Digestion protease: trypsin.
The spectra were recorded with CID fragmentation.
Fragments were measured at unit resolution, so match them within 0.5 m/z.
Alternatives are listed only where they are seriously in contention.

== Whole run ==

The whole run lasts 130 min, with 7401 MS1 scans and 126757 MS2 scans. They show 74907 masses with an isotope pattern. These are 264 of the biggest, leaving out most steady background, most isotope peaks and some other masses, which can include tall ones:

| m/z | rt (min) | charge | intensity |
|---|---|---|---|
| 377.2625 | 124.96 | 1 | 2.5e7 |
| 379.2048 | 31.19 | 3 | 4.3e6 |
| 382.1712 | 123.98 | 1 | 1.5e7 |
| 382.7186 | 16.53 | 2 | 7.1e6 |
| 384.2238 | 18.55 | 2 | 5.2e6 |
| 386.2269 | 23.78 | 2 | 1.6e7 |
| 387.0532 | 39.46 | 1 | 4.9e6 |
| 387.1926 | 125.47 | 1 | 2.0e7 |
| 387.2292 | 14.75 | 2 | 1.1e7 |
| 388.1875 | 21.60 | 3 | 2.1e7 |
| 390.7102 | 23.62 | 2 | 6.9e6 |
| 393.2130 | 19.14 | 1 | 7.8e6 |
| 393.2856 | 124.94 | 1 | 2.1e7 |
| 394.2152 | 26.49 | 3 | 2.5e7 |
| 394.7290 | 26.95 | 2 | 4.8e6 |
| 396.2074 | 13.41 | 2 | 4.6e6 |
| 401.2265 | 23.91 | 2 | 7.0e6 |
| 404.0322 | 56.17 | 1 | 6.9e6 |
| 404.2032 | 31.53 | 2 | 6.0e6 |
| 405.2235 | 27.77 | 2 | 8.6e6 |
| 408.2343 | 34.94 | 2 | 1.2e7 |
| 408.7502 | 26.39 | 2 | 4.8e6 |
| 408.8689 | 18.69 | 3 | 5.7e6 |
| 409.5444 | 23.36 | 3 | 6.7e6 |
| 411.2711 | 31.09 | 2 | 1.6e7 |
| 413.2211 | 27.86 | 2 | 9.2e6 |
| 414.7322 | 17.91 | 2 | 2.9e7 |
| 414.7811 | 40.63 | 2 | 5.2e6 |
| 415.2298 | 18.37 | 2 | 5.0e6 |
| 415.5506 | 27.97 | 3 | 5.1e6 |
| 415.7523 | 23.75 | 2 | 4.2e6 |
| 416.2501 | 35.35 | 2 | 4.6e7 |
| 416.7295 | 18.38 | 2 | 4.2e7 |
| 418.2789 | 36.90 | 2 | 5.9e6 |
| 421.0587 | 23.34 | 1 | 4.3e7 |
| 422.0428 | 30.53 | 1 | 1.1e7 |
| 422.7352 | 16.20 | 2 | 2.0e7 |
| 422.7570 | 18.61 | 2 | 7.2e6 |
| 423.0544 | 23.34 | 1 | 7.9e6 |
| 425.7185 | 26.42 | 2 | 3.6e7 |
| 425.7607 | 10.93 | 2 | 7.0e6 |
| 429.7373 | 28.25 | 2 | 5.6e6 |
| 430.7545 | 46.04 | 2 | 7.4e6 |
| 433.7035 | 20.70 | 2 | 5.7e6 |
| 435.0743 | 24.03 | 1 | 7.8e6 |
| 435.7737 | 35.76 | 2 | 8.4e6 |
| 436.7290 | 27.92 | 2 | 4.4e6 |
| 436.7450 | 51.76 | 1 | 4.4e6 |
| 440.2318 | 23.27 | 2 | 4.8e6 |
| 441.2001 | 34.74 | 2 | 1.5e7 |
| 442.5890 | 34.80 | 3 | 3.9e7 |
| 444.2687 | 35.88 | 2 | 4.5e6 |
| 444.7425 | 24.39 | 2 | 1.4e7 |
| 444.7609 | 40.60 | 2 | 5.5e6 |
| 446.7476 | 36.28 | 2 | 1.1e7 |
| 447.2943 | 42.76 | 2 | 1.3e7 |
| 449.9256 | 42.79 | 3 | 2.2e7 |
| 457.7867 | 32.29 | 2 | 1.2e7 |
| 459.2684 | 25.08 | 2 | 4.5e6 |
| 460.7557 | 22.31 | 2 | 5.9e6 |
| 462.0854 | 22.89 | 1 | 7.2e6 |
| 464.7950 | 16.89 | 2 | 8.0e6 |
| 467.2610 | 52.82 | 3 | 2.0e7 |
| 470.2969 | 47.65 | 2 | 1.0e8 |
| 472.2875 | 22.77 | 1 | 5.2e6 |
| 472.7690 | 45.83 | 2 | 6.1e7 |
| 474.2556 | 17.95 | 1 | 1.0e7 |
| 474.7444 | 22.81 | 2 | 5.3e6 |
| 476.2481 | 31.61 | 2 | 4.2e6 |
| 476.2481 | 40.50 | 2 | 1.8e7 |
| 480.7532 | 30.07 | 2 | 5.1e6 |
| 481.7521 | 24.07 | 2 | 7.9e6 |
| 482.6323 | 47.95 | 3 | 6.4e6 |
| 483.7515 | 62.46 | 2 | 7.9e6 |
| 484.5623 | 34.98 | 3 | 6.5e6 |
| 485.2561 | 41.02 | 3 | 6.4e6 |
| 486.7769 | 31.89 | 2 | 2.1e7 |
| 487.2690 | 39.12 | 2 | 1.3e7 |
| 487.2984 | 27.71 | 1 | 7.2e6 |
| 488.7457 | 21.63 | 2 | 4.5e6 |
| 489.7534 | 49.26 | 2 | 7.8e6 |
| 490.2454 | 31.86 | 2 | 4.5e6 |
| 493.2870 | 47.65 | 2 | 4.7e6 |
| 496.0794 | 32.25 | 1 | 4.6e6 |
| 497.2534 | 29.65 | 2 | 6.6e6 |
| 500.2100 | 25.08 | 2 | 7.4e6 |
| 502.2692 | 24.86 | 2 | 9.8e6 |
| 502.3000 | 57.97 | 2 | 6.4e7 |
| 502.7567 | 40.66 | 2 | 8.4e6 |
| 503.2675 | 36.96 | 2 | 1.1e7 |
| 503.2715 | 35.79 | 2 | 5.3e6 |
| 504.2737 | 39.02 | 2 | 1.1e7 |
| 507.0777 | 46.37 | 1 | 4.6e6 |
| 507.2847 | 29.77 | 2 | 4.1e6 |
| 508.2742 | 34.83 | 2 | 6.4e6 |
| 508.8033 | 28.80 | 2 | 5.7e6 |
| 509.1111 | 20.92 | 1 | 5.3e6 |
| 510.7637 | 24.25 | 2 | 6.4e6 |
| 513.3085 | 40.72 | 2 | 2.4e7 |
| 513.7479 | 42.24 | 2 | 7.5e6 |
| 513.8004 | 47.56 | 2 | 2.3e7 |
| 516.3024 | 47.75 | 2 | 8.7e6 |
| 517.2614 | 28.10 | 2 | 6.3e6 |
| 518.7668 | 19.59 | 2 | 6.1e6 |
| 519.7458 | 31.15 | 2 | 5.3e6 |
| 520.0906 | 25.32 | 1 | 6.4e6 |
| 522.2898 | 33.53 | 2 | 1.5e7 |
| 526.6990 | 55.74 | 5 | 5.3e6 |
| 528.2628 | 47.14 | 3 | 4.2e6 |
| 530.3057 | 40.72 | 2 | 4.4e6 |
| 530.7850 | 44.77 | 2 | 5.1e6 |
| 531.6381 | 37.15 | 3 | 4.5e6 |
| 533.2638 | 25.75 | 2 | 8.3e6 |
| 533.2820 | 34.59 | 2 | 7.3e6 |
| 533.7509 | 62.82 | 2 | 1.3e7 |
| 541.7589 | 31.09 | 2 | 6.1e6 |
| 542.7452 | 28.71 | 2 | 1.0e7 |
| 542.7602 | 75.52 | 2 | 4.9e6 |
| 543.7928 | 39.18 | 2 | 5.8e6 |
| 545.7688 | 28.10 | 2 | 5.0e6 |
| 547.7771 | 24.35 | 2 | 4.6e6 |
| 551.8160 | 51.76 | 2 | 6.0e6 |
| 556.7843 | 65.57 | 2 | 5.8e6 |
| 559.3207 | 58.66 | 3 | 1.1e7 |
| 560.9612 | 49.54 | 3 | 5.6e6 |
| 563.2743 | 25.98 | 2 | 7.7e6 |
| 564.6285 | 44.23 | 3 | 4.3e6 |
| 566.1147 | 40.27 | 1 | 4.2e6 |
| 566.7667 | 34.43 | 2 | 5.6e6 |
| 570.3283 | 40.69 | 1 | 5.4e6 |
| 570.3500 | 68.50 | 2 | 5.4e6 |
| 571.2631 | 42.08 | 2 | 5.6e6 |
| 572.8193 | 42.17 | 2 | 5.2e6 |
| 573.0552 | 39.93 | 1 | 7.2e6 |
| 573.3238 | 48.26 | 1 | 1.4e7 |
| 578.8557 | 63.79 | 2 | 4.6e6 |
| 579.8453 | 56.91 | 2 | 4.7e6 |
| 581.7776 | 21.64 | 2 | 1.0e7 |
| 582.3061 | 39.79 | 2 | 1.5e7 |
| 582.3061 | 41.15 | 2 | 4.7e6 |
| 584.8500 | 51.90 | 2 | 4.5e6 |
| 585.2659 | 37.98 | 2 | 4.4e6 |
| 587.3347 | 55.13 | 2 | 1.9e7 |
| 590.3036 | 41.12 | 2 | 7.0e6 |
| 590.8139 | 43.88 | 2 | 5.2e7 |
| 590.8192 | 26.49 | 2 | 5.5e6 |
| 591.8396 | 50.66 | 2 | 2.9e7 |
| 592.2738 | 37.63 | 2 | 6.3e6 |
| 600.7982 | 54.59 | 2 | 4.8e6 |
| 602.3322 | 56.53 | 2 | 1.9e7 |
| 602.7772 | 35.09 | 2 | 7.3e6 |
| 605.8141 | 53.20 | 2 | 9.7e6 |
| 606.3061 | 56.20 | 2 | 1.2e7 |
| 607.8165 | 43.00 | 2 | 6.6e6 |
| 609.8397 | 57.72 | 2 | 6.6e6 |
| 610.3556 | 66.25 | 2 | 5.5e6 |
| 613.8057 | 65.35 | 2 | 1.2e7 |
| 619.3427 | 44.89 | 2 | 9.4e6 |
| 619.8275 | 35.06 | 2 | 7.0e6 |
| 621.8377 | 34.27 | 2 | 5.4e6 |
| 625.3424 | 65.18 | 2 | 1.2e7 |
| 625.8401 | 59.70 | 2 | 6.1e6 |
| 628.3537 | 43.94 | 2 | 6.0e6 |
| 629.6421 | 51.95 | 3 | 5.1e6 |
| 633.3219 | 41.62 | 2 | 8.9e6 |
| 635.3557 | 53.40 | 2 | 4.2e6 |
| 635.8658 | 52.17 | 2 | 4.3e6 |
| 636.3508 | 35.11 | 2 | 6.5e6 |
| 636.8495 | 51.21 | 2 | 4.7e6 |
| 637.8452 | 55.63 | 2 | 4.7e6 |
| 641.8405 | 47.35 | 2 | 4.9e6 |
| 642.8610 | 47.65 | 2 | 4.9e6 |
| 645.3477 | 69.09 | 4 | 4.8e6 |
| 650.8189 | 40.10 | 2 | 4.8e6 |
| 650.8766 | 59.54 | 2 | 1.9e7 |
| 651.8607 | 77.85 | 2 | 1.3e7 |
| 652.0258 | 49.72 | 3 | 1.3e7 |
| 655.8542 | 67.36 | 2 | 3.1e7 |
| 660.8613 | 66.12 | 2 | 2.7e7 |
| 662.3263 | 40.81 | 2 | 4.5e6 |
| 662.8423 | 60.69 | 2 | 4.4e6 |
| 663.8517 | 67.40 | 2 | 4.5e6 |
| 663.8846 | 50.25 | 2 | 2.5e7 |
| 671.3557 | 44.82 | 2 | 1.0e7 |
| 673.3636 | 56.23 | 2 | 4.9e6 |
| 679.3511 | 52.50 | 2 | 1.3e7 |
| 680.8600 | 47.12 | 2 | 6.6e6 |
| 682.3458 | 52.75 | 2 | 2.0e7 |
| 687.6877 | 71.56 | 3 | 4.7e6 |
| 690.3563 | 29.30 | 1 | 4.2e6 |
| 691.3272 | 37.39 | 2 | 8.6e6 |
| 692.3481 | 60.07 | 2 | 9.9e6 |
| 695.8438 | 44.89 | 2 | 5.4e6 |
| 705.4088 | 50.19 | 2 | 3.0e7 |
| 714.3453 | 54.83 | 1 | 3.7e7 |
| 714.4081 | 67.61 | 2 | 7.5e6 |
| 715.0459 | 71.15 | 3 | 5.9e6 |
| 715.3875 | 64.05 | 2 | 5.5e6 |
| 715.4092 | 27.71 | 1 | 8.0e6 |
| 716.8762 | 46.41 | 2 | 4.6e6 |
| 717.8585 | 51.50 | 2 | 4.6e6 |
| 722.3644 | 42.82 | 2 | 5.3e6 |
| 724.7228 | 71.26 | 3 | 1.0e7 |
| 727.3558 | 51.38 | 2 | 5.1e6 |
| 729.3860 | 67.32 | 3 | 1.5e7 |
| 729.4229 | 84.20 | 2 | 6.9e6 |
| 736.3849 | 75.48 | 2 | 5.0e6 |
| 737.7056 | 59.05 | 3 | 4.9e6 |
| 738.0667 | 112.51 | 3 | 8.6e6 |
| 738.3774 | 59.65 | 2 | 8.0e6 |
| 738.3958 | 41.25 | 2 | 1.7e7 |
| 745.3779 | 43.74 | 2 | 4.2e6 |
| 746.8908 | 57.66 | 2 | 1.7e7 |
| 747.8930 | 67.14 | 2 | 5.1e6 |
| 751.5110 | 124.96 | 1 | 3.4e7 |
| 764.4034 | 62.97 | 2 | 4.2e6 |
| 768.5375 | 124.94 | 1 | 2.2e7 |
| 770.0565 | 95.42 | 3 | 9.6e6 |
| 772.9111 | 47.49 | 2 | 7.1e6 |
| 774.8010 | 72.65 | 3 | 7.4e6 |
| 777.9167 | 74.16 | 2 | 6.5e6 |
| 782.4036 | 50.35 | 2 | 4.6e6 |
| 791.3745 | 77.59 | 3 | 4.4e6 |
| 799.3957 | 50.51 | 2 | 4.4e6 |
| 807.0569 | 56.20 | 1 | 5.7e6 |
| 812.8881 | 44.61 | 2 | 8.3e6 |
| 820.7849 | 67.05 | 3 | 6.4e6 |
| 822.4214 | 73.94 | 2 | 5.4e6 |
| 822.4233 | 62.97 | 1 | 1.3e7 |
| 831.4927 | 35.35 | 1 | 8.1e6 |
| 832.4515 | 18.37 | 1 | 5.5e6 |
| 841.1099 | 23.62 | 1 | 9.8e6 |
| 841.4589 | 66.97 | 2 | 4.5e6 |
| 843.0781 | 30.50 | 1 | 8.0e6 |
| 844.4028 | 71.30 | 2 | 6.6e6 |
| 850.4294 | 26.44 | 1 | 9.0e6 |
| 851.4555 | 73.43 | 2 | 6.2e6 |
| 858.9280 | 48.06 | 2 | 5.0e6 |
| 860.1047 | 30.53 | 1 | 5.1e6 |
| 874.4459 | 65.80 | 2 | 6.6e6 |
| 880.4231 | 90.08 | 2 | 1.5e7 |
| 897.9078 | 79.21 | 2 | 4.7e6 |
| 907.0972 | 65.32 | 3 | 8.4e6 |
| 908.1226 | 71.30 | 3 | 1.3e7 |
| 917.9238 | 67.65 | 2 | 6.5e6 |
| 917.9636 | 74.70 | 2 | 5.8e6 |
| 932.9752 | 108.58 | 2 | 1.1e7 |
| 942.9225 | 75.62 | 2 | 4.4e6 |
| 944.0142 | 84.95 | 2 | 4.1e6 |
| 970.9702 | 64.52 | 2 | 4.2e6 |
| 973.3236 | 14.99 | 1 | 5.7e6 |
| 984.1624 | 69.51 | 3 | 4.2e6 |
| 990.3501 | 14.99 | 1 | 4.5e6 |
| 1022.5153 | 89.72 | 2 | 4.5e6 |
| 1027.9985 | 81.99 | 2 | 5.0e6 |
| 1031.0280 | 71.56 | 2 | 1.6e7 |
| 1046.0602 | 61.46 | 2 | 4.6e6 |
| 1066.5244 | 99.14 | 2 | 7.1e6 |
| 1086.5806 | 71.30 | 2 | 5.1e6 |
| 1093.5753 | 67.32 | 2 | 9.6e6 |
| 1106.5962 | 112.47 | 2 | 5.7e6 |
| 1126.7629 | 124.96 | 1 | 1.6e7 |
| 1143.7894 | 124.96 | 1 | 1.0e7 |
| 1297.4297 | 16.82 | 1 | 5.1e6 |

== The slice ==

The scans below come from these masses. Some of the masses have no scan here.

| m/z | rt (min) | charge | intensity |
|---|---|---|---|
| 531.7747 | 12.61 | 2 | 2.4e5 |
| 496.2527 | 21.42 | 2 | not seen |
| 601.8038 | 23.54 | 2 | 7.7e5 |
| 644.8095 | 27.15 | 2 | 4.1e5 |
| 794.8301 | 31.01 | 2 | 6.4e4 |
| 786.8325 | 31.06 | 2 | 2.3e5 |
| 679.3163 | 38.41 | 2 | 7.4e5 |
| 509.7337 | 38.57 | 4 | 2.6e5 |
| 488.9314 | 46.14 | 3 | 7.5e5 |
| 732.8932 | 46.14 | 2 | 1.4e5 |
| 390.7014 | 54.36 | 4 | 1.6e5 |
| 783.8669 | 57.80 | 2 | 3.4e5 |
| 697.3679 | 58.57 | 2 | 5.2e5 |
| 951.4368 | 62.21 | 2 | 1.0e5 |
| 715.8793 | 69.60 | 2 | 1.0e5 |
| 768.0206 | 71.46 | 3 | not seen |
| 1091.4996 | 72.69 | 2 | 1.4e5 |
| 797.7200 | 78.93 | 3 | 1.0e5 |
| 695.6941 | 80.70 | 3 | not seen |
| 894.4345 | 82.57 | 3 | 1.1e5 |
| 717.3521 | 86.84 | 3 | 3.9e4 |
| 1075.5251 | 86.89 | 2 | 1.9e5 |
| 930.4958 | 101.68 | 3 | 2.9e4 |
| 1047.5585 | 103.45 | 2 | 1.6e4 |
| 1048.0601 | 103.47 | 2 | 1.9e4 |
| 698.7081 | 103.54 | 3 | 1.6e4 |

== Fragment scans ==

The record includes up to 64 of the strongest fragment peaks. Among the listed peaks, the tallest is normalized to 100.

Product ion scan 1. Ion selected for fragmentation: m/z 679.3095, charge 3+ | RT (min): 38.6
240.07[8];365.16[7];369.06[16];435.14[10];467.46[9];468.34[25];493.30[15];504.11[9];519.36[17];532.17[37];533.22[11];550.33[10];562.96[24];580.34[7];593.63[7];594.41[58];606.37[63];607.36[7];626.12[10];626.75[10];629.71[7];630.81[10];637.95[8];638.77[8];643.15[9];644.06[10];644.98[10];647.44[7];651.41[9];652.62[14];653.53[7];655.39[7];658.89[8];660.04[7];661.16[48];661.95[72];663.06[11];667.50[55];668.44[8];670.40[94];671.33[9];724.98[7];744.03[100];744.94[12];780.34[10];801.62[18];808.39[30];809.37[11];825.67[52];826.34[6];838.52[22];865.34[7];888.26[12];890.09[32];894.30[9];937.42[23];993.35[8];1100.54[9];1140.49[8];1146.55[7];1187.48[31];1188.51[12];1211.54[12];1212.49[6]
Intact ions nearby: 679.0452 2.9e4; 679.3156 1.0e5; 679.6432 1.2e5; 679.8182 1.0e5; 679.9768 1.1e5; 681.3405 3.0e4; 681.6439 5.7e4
Match: EQEYFQSSPDYGHLAHK
Confidence: 99%
Assigned peaks: 744.03 y13++ | 670.40 y12++ | 606.37 y11++ or b10++ | 825.67 y14++ or y7 | 532.17 b4-H2O | 890.09 y15++ | 808.39 b6-NH3 or y7-NH3 | 468.34 y4 | 562.96 y10++ | 519.36 y9++ | 1211.54 b10 or y11 | 533.22 b4-H2O isotope | 550.33 b4 | 240.07 b2-H2O

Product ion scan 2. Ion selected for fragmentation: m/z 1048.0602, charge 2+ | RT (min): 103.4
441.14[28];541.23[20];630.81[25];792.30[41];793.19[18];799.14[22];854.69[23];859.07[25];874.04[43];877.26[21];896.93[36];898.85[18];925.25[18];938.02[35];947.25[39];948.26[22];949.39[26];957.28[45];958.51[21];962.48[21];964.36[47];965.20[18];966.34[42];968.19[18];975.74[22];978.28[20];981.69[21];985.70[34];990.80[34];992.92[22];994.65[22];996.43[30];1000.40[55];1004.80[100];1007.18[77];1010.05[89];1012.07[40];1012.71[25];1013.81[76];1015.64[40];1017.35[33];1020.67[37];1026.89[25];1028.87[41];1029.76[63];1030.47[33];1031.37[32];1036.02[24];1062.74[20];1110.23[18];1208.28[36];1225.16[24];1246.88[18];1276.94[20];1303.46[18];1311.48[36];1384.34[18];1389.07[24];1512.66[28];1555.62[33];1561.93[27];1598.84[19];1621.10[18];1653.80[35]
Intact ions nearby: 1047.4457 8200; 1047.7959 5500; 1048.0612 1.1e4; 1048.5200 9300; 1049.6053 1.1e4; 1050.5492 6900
Match: unassigned

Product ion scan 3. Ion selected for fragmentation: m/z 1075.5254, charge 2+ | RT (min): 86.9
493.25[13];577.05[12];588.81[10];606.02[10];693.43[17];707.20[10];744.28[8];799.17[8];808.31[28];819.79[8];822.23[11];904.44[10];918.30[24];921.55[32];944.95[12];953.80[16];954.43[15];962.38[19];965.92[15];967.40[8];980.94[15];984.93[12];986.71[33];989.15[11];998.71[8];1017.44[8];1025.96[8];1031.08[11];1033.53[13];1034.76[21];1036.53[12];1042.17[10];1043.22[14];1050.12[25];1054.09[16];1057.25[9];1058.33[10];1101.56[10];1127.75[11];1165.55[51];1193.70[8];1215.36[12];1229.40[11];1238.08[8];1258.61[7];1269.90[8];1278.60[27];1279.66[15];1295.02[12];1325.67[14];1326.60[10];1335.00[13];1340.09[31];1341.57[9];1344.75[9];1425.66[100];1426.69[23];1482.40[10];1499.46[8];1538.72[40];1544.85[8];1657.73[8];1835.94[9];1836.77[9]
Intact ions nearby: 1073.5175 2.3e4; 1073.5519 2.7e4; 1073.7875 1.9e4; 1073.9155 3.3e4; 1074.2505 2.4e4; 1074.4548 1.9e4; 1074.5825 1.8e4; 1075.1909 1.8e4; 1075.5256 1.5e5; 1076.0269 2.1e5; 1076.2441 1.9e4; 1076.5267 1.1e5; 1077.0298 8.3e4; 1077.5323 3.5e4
Match: ENAPSIIFIDEIDSLC(cam)GTR
Confidence: 99%
Assigned peaks: 1425.66 y12 | 1165.55 y10 | 1538.72 y13 | 921.55 y8 | 808.31 y7 | 1278.60 y11 | 1426.69 y12 isotope | 693.43 y6 | 1279.66 y11 isotope | 1325.67 b12-NH3 | 493.25 y4 | 904.44 y8-NH3 | 1326.60 b12-NH3 isotope | 1836.77 y16 isotope | 1835.94 y16 | 1657.73 b15 | 1544.85 b14

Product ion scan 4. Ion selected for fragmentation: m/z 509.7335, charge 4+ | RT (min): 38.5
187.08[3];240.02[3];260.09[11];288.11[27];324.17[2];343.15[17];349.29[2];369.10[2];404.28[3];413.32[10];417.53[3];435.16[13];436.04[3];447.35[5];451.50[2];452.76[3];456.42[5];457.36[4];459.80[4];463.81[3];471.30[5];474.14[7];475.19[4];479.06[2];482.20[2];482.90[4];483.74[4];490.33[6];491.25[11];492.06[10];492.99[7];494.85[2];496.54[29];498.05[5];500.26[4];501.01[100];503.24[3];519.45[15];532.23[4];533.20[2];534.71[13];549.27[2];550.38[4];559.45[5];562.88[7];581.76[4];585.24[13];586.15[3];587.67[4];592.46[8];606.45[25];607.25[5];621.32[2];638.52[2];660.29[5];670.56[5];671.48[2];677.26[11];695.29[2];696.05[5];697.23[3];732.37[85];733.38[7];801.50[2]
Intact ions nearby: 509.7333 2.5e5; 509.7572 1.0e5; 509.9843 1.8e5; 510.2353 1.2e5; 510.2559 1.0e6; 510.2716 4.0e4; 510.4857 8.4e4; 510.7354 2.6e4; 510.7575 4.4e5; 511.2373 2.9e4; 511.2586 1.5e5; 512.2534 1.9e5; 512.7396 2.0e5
Match: EQEYFQSSPDYGHLAHK
Confidence: 90%
Assigned peaks: 496.54 y13+++ | 606.45 y11++ or b10++ | 519.45 y9++ | 491.25 b8-H2O++ | 413.32 y7++ or b6++

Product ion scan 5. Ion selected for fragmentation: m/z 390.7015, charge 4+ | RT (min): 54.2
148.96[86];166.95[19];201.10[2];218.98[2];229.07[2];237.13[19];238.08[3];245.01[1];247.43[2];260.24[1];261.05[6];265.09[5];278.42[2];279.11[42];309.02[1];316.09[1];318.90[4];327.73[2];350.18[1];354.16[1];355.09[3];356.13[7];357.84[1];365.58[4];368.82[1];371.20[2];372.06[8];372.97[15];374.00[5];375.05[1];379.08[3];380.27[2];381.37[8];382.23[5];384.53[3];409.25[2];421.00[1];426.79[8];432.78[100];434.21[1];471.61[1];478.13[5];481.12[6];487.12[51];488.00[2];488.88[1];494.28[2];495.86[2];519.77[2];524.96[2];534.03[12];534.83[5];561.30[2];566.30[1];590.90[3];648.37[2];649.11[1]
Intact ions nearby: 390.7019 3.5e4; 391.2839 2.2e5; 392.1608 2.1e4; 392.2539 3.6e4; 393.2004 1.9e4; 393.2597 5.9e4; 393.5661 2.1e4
Match: TYDLLHADHLFSK
Confidence: 99%
Assigned peaks: 432.78 y11+++ | 487.12 y12+++ | 237.13 a2 | 534.03 b9++ | 381.37 y3 | 372.06 b6++ | 265.09 b2 | 409.25 y7++

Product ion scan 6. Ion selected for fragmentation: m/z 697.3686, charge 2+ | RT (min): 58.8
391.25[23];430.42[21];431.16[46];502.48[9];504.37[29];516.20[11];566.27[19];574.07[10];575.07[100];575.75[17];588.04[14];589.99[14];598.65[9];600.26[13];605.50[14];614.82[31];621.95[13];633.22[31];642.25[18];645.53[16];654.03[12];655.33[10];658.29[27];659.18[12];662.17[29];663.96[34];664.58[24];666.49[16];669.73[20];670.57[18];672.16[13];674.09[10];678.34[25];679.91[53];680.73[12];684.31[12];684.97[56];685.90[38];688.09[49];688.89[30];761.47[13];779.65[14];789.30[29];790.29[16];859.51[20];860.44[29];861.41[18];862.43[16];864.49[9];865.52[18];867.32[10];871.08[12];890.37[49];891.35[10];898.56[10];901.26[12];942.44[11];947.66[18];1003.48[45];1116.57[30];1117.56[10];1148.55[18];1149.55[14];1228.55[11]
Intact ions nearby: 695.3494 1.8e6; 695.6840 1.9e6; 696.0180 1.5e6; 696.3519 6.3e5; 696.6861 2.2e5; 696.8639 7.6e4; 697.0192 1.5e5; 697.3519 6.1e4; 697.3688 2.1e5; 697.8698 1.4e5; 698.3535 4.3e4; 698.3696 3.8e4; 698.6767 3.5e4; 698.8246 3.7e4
Match: NYIITGVEESIR
Confidence: 99%
Assigned peaks: 890.37 y8 | 688.09 parent-H2O++ | 1003.48 y9 | 633.22 y5 | 1116.57 y10 | 789.30 y7 | 391.25 b3 | 790.29 y7 isotope | 761.47 b7 | 891.35 y8 isotope | 1117.56 y10 isotope

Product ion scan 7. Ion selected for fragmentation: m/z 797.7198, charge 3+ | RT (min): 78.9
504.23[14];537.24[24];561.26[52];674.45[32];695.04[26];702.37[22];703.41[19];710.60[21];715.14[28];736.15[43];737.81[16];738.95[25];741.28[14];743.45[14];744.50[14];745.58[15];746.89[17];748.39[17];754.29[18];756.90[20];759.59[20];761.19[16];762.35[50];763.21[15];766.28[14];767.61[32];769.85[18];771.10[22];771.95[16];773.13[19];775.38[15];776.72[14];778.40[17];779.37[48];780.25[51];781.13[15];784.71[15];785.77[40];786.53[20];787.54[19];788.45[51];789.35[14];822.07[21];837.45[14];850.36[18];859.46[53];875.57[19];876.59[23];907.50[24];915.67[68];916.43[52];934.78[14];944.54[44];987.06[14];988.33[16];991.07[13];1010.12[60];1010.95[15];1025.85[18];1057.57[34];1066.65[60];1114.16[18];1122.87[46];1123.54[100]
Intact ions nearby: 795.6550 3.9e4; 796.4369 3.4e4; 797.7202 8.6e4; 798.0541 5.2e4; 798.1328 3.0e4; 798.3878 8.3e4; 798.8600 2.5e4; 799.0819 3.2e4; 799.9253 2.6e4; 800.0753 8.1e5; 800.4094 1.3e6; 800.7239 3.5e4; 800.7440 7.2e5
Match: HPWGYMQSSSDEAQLLGMLIK
Confidence: 99%
Assigned peaks: 915.67 y8 | 1066.65 b19++ | 1010.12 b18++ | 859.46 b15++ | 561.26 y5 | 1122.87 b20++ | 944.54 b17++ | 674.45 y6 | 738.95 b13++ | 754.29 b6-H2O | 504.23 y4

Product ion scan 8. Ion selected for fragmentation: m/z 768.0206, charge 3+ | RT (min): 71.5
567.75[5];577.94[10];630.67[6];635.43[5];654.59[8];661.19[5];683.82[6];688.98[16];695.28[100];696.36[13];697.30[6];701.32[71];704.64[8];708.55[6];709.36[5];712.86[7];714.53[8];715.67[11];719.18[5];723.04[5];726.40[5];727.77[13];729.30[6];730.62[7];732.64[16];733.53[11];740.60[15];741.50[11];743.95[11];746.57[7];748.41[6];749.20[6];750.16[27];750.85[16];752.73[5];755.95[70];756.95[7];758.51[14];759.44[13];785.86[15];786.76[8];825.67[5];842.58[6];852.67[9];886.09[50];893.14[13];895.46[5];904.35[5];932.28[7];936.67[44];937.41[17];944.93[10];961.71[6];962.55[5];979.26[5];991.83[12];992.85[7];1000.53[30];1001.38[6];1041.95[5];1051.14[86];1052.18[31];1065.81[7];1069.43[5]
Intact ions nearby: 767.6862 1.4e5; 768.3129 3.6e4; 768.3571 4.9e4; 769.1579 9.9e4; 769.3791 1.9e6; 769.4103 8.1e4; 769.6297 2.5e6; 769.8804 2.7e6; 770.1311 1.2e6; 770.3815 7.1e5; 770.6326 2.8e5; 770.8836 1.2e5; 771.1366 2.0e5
Match: SLTQTSLWDDYSAYEHWAK picked at isotope +1
Confidence: 99%
Assigned peaks: 1051.14 y17++ | 701.32 y17+++ | 886.09 y14++ | 936.67 y15++ | 1000.53 y16++ | 785.86 y12++ | 577.94 y9++ | 842.58 y13++ | 635.43 y10++ | 904.35 y7

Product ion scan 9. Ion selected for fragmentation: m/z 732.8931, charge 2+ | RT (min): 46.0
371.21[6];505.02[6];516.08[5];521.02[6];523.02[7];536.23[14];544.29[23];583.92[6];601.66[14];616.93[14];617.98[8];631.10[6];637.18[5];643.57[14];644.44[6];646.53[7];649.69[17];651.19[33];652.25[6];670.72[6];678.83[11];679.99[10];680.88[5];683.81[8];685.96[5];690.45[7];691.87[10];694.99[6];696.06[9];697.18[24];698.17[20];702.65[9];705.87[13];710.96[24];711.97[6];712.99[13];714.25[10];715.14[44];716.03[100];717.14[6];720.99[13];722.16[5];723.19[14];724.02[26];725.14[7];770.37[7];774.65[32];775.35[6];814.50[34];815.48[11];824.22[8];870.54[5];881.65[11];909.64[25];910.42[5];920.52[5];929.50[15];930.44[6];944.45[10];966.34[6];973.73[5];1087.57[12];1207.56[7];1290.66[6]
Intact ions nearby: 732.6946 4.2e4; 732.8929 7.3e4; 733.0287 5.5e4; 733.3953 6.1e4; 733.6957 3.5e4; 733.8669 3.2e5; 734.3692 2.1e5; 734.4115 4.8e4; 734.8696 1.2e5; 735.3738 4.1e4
Match: TRYDDVNLVTIR
Confidence: 99%
Assigned peaks: 814.50 y7 | 651.19 b5 | 724.02 parent-H2O++ | 929.50 y8 | 536.23 b4 | 815.48 y7 isotope | 1207.56 y10 | 371.21 y3-H2O | 930.44 y8 isotope | 652.25 b5 isotope | 1290.66 b11

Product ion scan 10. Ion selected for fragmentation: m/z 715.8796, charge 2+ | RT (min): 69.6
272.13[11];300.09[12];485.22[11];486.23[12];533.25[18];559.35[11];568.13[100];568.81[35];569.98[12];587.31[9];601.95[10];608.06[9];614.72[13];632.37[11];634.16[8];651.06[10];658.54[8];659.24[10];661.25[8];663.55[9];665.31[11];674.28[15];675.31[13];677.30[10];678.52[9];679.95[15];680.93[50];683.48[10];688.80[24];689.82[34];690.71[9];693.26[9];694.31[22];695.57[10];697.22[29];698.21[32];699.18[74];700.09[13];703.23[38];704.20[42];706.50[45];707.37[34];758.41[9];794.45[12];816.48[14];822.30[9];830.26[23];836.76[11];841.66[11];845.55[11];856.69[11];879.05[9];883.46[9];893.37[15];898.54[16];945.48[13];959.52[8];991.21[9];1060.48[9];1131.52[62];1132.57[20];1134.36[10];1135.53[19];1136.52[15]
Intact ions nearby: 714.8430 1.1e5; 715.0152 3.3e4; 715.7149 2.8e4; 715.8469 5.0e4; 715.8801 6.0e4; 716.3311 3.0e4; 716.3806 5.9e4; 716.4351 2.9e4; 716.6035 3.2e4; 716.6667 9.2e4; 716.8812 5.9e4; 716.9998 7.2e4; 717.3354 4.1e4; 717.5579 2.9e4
Match: WIADELAVVAESK
Confidence: 99%
Assigned peaks: 1131.52 y11 | 706.50 parent-H2O++ | 703.23 y7 | 1132.57 y11 isotope | 533.25 y5 | 898.54 b8 | 816.48 y8 | 945.48 y9 | 486.23 b4 | 300.09 b2 | 632.37 y6 | 272.13 a2 | 587.31 a5 | 1060.48 y10

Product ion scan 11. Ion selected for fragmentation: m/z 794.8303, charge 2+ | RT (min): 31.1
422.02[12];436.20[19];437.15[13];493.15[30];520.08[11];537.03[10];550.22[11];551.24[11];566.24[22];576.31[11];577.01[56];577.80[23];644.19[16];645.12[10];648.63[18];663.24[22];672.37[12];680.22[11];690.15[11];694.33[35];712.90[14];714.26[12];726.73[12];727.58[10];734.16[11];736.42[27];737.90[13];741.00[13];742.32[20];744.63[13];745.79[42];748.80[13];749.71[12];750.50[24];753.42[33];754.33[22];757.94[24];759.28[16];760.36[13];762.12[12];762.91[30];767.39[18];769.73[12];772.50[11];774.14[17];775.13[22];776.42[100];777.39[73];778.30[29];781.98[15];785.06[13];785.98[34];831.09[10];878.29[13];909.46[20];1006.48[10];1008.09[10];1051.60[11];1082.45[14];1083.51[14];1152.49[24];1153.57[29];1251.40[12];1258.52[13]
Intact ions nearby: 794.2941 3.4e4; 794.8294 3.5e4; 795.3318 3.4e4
Match: SNESDM(ox)SQQEVYR
Confidence: 99%
Assigned peaks: 694.33 y5 | 785.98 parent-H2O++ | 1152.49 b10 | 663.24 b6-NH3 | 566.24 y4 | 909.46 y7 | 767.39 b7 | 878.29 b8-NH3 | 1258.52 y10 | 1251.40 b11 | 680.22 b6

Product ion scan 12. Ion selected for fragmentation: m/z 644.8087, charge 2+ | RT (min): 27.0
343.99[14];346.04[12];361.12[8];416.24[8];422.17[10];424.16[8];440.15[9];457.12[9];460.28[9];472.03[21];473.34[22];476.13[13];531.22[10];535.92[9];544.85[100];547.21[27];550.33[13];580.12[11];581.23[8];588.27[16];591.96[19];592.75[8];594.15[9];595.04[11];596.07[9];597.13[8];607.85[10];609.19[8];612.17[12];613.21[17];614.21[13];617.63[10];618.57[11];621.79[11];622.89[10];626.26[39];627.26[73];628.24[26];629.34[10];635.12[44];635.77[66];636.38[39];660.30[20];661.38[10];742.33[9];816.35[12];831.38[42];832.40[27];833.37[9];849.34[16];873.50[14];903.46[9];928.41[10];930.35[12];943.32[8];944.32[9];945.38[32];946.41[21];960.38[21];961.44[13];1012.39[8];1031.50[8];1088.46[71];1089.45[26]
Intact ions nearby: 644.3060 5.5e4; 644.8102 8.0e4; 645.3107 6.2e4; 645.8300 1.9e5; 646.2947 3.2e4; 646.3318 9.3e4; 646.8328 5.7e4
Match: TVGAGNEIADGER
Confidence: 99%
Assigned peaks: 544.85 y11++ | 1088.46 y11 | 635.77 parent-H2O++ | 547.21 y5 | 1089.45 y11 isotope | 960.38 y9 | 660.30 y6 | 961.44 y9 isotope | 476.13 y4 | 612.17 b7-NH3 | 928.41 b10 | 661.38 y6 isotope | 903.46 y8 | 742.33 b8 | 361.12 y3 | 1031.50 y10

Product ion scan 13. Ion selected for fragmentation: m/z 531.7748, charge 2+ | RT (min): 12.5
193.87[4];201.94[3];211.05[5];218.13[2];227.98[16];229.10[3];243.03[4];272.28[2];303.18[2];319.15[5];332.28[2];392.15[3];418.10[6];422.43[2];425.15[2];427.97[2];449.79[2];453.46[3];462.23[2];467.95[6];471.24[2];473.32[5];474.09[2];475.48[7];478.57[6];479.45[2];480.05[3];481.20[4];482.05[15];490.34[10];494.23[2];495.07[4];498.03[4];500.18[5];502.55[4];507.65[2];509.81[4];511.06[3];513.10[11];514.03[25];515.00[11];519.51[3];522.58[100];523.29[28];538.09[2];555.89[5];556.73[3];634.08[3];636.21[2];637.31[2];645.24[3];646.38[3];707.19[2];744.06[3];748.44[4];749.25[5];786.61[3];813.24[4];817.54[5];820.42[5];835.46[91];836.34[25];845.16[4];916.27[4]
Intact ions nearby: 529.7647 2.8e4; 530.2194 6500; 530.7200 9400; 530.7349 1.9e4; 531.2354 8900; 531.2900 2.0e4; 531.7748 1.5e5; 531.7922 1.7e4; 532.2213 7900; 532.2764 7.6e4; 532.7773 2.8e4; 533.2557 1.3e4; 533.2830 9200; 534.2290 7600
Match: VQSDSQVTAK
Confidence: 90%
Assigned peaks: 522.58 parent-H2O++ | 835.46 y8 | 836.34 y8 isotope | 227.98 b2 | 482.05 y9++ | 319.15 y3 | 500.18 b5-NH3 | 211.05 b2-NH3 | 748.44 y7 | 916.27 b9 | 645.24 b6 | 218.13 y2

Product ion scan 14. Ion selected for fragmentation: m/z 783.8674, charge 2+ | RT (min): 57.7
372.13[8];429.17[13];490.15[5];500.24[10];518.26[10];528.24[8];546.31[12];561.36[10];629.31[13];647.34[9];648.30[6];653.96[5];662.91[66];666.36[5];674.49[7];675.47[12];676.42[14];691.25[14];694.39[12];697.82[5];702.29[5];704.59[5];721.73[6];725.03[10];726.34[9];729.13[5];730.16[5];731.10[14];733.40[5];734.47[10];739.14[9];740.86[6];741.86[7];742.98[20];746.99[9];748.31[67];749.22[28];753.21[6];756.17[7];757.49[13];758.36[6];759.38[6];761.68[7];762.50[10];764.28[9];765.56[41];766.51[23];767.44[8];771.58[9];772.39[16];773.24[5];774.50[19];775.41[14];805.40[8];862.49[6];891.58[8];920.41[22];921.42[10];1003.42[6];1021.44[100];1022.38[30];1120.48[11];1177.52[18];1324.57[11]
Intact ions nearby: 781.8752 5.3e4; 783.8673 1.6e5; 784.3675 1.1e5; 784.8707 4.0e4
Match: EIFGVTDEDADSLR
Confidence: 99%
Assigned peaks: 1021.44 y9 | 662.91 y12++ | 1022.38 y9 isotope | 920.41 y8 | 1177.52 y11 | 676.42 y6 | 429.17 b4-H2O | 629.31 b6-H2O | 546.31 b5 | 1120.48 y10 | 1324.57 y12 | 921.42 y8 isotope | 518.26 a5 | 561.36 y5 | 762.50 b7 | 647.34 b6 | 372.13 b3-H2O | 528.24 b5-H2O | 805.40 y7 | 1003.42 y9-H2O | 490.15 y4

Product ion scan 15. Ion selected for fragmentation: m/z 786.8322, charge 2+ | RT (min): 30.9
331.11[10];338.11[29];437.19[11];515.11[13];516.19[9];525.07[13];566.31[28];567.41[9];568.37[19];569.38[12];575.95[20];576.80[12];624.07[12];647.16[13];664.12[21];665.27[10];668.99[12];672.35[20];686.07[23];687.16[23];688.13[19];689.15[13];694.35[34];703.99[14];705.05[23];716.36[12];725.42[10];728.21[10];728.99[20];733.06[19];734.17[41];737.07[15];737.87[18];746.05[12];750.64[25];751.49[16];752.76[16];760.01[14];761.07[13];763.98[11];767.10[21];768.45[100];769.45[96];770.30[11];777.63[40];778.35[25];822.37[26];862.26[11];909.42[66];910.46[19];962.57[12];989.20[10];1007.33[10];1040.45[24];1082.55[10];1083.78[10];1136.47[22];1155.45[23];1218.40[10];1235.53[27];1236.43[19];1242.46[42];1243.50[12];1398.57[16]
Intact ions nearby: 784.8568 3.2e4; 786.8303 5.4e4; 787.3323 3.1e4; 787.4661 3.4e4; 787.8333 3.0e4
Compared with scan 11, the neutral mass is about 16.00 Da lighter. Recurring here: scan 11's y4, y5 and y7. Moved by the same mass: scan 11's b6 to 664.12, b10 to 1136.47, b11 to 1235.53, y10 to 1242.46.
Match: SNESDMSQQEVYR
Confidence: 99%
Assigned peaks: 909.42 y7 | 1242.46 y10 | 734.17 b7-NH3 | 777.63 parent-H2O++ | 694.35 y5 | 338.11 y2 | 566.31 y4 | 1235.53 b11 | 822.37 y6 | 1040.45 y8 | 1155.45 y9 | 1136.47 b10 | 664.12 b6 | 910.46 y7 isotope | 1236.43 b11 isotope | 1398.57 b12 | 647.16 b6-NH3 | 515.11 b5-H2O | 1243.50 y10 isotope | 437.19 y3 | 862.26 b8-NH3 | 665.27 b6 isotope | 1007.33 b9 | 331.11 b3 | 1218.40 b11-NH3 | 567.41 y4 isotope

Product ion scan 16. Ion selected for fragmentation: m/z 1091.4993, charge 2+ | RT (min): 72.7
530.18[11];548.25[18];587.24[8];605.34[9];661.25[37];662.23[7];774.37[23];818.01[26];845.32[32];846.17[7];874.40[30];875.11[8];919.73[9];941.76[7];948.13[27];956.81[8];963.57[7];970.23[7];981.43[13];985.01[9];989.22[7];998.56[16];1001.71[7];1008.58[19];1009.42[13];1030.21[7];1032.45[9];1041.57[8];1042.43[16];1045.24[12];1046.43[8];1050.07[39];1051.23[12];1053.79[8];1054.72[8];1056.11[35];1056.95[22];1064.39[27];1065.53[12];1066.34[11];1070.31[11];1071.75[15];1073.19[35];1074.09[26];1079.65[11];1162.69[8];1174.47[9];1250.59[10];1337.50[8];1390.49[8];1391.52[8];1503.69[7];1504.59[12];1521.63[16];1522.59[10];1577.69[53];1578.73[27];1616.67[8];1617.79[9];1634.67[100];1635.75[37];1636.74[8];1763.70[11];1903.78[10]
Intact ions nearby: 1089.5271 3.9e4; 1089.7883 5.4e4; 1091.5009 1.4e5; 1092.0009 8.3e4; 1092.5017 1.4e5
Match: DATFLGPDDNQYAILEEDR
Confidence: 99%
Assigned peaks: 1634.67 y14 | 1577.69 y13 | 661.25 y5 | 1635.75 y14 isotope | 845.32 y7 | 874.40 y15++ | 948.13 y16++ | 1578.73 y13 isotope | 818.01 y14++ | 774.37 y6 | 1008.58 y8 | 548.25 b5 or y4 | 998.56 y17++ | 1521.63 b14 | 1009.42 y8 isotope | 1504.59 b14-NH3 | 530.18 b5-H2O or y4-H2O | 1763.70 b16 | 1250.59 y10 | 1522.59 b14 isotope | 1174.47 b11 | 605.34 b6 | 1046.43 b10 | 587.24 b6-H2O | 1390.49 b13-H2O | 1616.67 y14-H2O or b15-H2O | 1337.50 b12 | 662.23 y5 isotope | 1503.69 b14-H2O | 846.17 y7 isotope

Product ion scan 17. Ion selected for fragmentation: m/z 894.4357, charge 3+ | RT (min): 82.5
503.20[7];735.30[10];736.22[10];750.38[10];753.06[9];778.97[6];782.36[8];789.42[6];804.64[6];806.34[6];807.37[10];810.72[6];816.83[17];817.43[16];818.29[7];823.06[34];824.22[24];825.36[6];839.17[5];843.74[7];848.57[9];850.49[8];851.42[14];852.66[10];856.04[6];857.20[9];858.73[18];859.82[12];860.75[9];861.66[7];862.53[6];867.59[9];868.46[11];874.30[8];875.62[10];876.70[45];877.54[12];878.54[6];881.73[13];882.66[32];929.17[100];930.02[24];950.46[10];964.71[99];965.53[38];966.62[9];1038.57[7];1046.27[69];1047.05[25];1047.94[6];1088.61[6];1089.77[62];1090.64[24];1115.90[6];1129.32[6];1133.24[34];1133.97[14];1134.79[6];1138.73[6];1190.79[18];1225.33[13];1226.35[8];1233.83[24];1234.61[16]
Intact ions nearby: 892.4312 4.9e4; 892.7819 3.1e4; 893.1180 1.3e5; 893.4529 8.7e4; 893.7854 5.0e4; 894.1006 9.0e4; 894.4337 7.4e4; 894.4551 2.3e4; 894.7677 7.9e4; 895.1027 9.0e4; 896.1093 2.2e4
Match: DVSNSSYAPEYDIAGITDPFLHIR picked at isotope +1
Confidence: 90%
Assigned peaks: 929.17 y16++ | 964.71 y17++ | 1046.27 y18++ | 1089.77 y19++ | 823.06 y22+++ | 1133.24 y20++ | 1233.83 y22++ | 736.22 b7-NH3 | 735.30 b7-H2O | 782.36 y6 | 503.20 b5 | 806.34 b8-H2O

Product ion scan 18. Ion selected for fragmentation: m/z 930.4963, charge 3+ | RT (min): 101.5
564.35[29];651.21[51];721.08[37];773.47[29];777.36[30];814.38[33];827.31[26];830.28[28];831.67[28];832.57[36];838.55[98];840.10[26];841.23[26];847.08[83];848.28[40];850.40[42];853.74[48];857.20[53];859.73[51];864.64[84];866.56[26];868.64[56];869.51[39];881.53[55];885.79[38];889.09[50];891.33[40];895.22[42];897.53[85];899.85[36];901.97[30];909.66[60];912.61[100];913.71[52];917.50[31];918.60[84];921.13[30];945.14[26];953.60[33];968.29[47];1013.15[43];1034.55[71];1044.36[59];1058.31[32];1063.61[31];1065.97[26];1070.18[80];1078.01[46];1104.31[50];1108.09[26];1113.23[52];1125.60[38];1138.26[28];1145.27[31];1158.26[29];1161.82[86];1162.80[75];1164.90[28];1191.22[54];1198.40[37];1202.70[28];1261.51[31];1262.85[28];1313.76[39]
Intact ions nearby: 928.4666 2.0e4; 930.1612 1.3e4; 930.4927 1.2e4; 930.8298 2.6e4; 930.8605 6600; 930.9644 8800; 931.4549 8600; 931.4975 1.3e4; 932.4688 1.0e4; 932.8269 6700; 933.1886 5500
Match: IAPAIPTIADVVTSSNLFDVLSSTSGGR picked at isotope +1
Confidence: 90%
Assigned peaks: 1113.23 b22++ | 651.21 y7 | 1013.15 b20++ | 1125.60 y11 | 832.57 b17++ | 814.38 y16++ | 777.36 b8 | 564.35 y6 | 1262.85 b13

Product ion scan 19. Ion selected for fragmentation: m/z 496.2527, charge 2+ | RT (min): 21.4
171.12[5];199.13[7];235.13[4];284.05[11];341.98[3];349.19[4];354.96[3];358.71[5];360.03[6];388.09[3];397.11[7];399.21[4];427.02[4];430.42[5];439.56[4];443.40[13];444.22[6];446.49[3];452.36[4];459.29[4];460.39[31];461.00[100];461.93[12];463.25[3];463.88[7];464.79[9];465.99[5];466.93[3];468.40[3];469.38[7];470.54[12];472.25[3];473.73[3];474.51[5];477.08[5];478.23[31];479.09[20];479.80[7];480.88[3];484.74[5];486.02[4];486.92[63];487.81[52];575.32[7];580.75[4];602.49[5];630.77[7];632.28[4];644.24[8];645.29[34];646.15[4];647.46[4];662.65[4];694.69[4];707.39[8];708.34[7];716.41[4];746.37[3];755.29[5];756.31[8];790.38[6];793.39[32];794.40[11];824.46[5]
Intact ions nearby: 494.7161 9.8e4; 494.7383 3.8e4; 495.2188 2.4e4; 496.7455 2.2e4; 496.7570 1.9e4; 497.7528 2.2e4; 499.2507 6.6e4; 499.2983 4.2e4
Match: VVSMSGAGAGR
Confidence: 95%
Assigned peaks: 486.92 parent-H2O++ | 793.39 y9 | 794.40 y9 isotope | 575.32 y7 | 199.13 b2 | 171.12 a2 | 632.28 b7 | 399.21 b4-H2O

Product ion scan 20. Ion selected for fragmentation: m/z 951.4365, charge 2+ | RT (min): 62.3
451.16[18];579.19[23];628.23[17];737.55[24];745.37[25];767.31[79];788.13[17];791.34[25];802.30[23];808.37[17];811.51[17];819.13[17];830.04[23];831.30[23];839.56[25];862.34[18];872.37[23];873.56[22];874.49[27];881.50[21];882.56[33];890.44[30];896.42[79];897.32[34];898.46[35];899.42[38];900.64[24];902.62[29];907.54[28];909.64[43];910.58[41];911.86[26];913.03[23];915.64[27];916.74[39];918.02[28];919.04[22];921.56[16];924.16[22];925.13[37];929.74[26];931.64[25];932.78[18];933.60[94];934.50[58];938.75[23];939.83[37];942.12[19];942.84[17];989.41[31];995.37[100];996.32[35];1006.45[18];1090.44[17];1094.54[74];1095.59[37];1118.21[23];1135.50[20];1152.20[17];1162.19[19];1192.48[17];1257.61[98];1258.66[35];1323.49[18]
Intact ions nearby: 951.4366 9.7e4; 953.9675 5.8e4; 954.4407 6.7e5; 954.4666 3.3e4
Match: SSENNLYVVEGMQFER
Confidence: 99%
Assigned peaks: 995.37 y8 | 1257.61 y10 | 767.31 y6 | 896.42 y7 | 1094.54 y9 | 1095.59 y9 isotope | 996.32 y8 isotope | 1258.66 y10 isotope | 897.32 y7 isotope | 890.44 b8-NH3 | 907.54 b8 | 791.34 b7-NH3 | 579.19 y4 | 1135.50 b10 | 451.16 y3 | 1006.45 b9 | 1323.49 b12 | 628.23 b6-NH3 | 808.37 b7 | 1192.48 b11

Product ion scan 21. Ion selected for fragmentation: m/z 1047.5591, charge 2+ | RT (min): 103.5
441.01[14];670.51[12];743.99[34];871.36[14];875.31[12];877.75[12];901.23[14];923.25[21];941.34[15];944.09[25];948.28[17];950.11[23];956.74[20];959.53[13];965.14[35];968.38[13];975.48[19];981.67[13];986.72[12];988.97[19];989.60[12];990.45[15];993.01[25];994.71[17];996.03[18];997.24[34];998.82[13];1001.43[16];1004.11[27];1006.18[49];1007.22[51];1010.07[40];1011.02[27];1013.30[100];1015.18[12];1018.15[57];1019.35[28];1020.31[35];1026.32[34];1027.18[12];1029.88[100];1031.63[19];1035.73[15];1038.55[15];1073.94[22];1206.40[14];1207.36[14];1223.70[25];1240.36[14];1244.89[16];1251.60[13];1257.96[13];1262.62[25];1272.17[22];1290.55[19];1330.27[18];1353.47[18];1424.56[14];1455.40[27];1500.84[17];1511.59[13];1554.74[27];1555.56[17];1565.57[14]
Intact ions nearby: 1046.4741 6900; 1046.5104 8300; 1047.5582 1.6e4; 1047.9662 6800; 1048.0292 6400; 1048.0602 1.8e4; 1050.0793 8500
Match: DLLQLSNSELQDVVVFFK
Confidence: 90%
Assigned peaks: 1554.74 b14 | 1223.70 y10 | 1555.56 b14 isotope | 1038.55 parent-H2O++ | 441.01 y3 | 1424.56 y12 | 871.36 b8 | 981.67 y8 | 1511.59 y13 | 670.51 b6

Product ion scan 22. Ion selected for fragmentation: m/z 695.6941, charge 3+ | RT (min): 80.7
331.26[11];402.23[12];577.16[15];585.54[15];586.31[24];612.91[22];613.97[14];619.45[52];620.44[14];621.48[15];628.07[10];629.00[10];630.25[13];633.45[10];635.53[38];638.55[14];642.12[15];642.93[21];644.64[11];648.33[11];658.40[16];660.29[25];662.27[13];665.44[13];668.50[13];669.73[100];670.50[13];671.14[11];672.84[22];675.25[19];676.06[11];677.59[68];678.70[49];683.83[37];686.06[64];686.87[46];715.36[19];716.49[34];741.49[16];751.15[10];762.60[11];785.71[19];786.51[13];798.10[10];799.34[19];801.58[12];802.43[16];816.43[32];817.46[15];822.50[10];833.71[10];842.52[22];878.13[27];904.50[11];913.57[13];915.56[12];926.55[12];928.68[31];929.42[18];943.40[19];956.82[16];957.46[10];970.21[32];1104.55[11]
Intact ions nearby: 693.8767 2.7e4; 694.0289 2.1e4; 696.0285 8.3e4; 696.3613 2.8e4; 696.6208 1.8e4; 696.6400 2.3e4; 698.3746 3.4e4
Match: ATPAHPTYAEMVTEAIAALK
Confidence: 99%
Assigned peaks: 686.06 b13++ | 635.53 b12++ | 816.43 y8 | 970.21 b19++ | 878.13 b17++ | 586.31 y6 | 842.52 b16++ | 715.36 y7 | 817.46 y8 isotope | 913.57 b18++ | 915.56 y9 | 402.23 y4 | 331.26 y3

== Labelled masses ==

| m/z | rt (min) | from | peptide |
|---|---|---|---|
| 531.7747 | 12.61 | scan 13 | VQSDSQVTAK |
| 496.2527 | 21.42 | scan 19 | VVSMSGAGAGR |
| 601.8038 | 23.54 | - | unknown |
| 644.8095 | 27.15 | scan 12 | TVGAGNEIADGER |
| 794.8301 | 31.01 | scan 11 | SNESDM(ox)SQQEVYR |
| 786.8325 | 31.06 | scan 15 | SNESDMSQQEVYR |
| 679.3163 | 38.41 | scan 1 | EQEYFQSSPDYGHLAHK |
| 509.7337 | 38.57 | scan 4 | EQEYFQSSPDYGHLAHK |
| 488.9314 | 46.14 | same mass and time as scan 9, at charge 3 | TRYDDVNLVTIR |
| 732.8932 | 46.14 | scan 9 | TRYDDVNLVTIR |
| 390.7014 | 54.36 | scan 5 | TYDLLHADHLFSK |
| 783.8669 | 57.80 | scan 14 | EIFGVTDEDADSLR |
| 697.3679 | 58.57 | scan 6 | NYIITGVEESIR |
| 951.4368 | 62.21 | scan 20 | SSENNLYVVEGMQFER |
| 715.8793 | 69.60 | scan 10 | WIADELAVVAESK |
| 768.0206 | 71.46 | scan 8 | SLTQTSLWDDYSAYEHWAK picked at isotope +1 |
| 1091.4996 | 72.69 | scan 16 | DATFLGPDDNQYAILEEDR |
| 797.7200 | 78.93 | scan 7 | HPWGYMQSSSDEAQLLGMLIK |
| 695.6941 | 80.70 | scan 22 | ATPAHPTYAEMVTEAIAALK |
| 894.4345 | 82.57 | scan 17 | DVSNSSYAPEYDIAGITDPFLHIR picked at isotope +1 |
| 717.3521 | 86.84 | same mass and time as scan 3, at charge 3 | ENAPSIIFIDEIDSLC(cam)GTR |
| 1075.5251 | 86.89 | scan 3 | ENAPSIIFIDEIDSLC(cam)GTR |
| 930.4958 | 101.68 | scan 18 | IAPAIPTIADVVTSSNLFDVLSSTSGGR picked at isotope +1 |
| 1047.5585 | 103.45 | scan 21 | DLLQLSNSELQDVVVFFK |
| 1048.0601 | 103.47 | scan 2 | unknown |
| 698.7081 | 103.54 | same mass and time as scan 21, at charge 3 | DLLQLSNSELQDVVVFFK |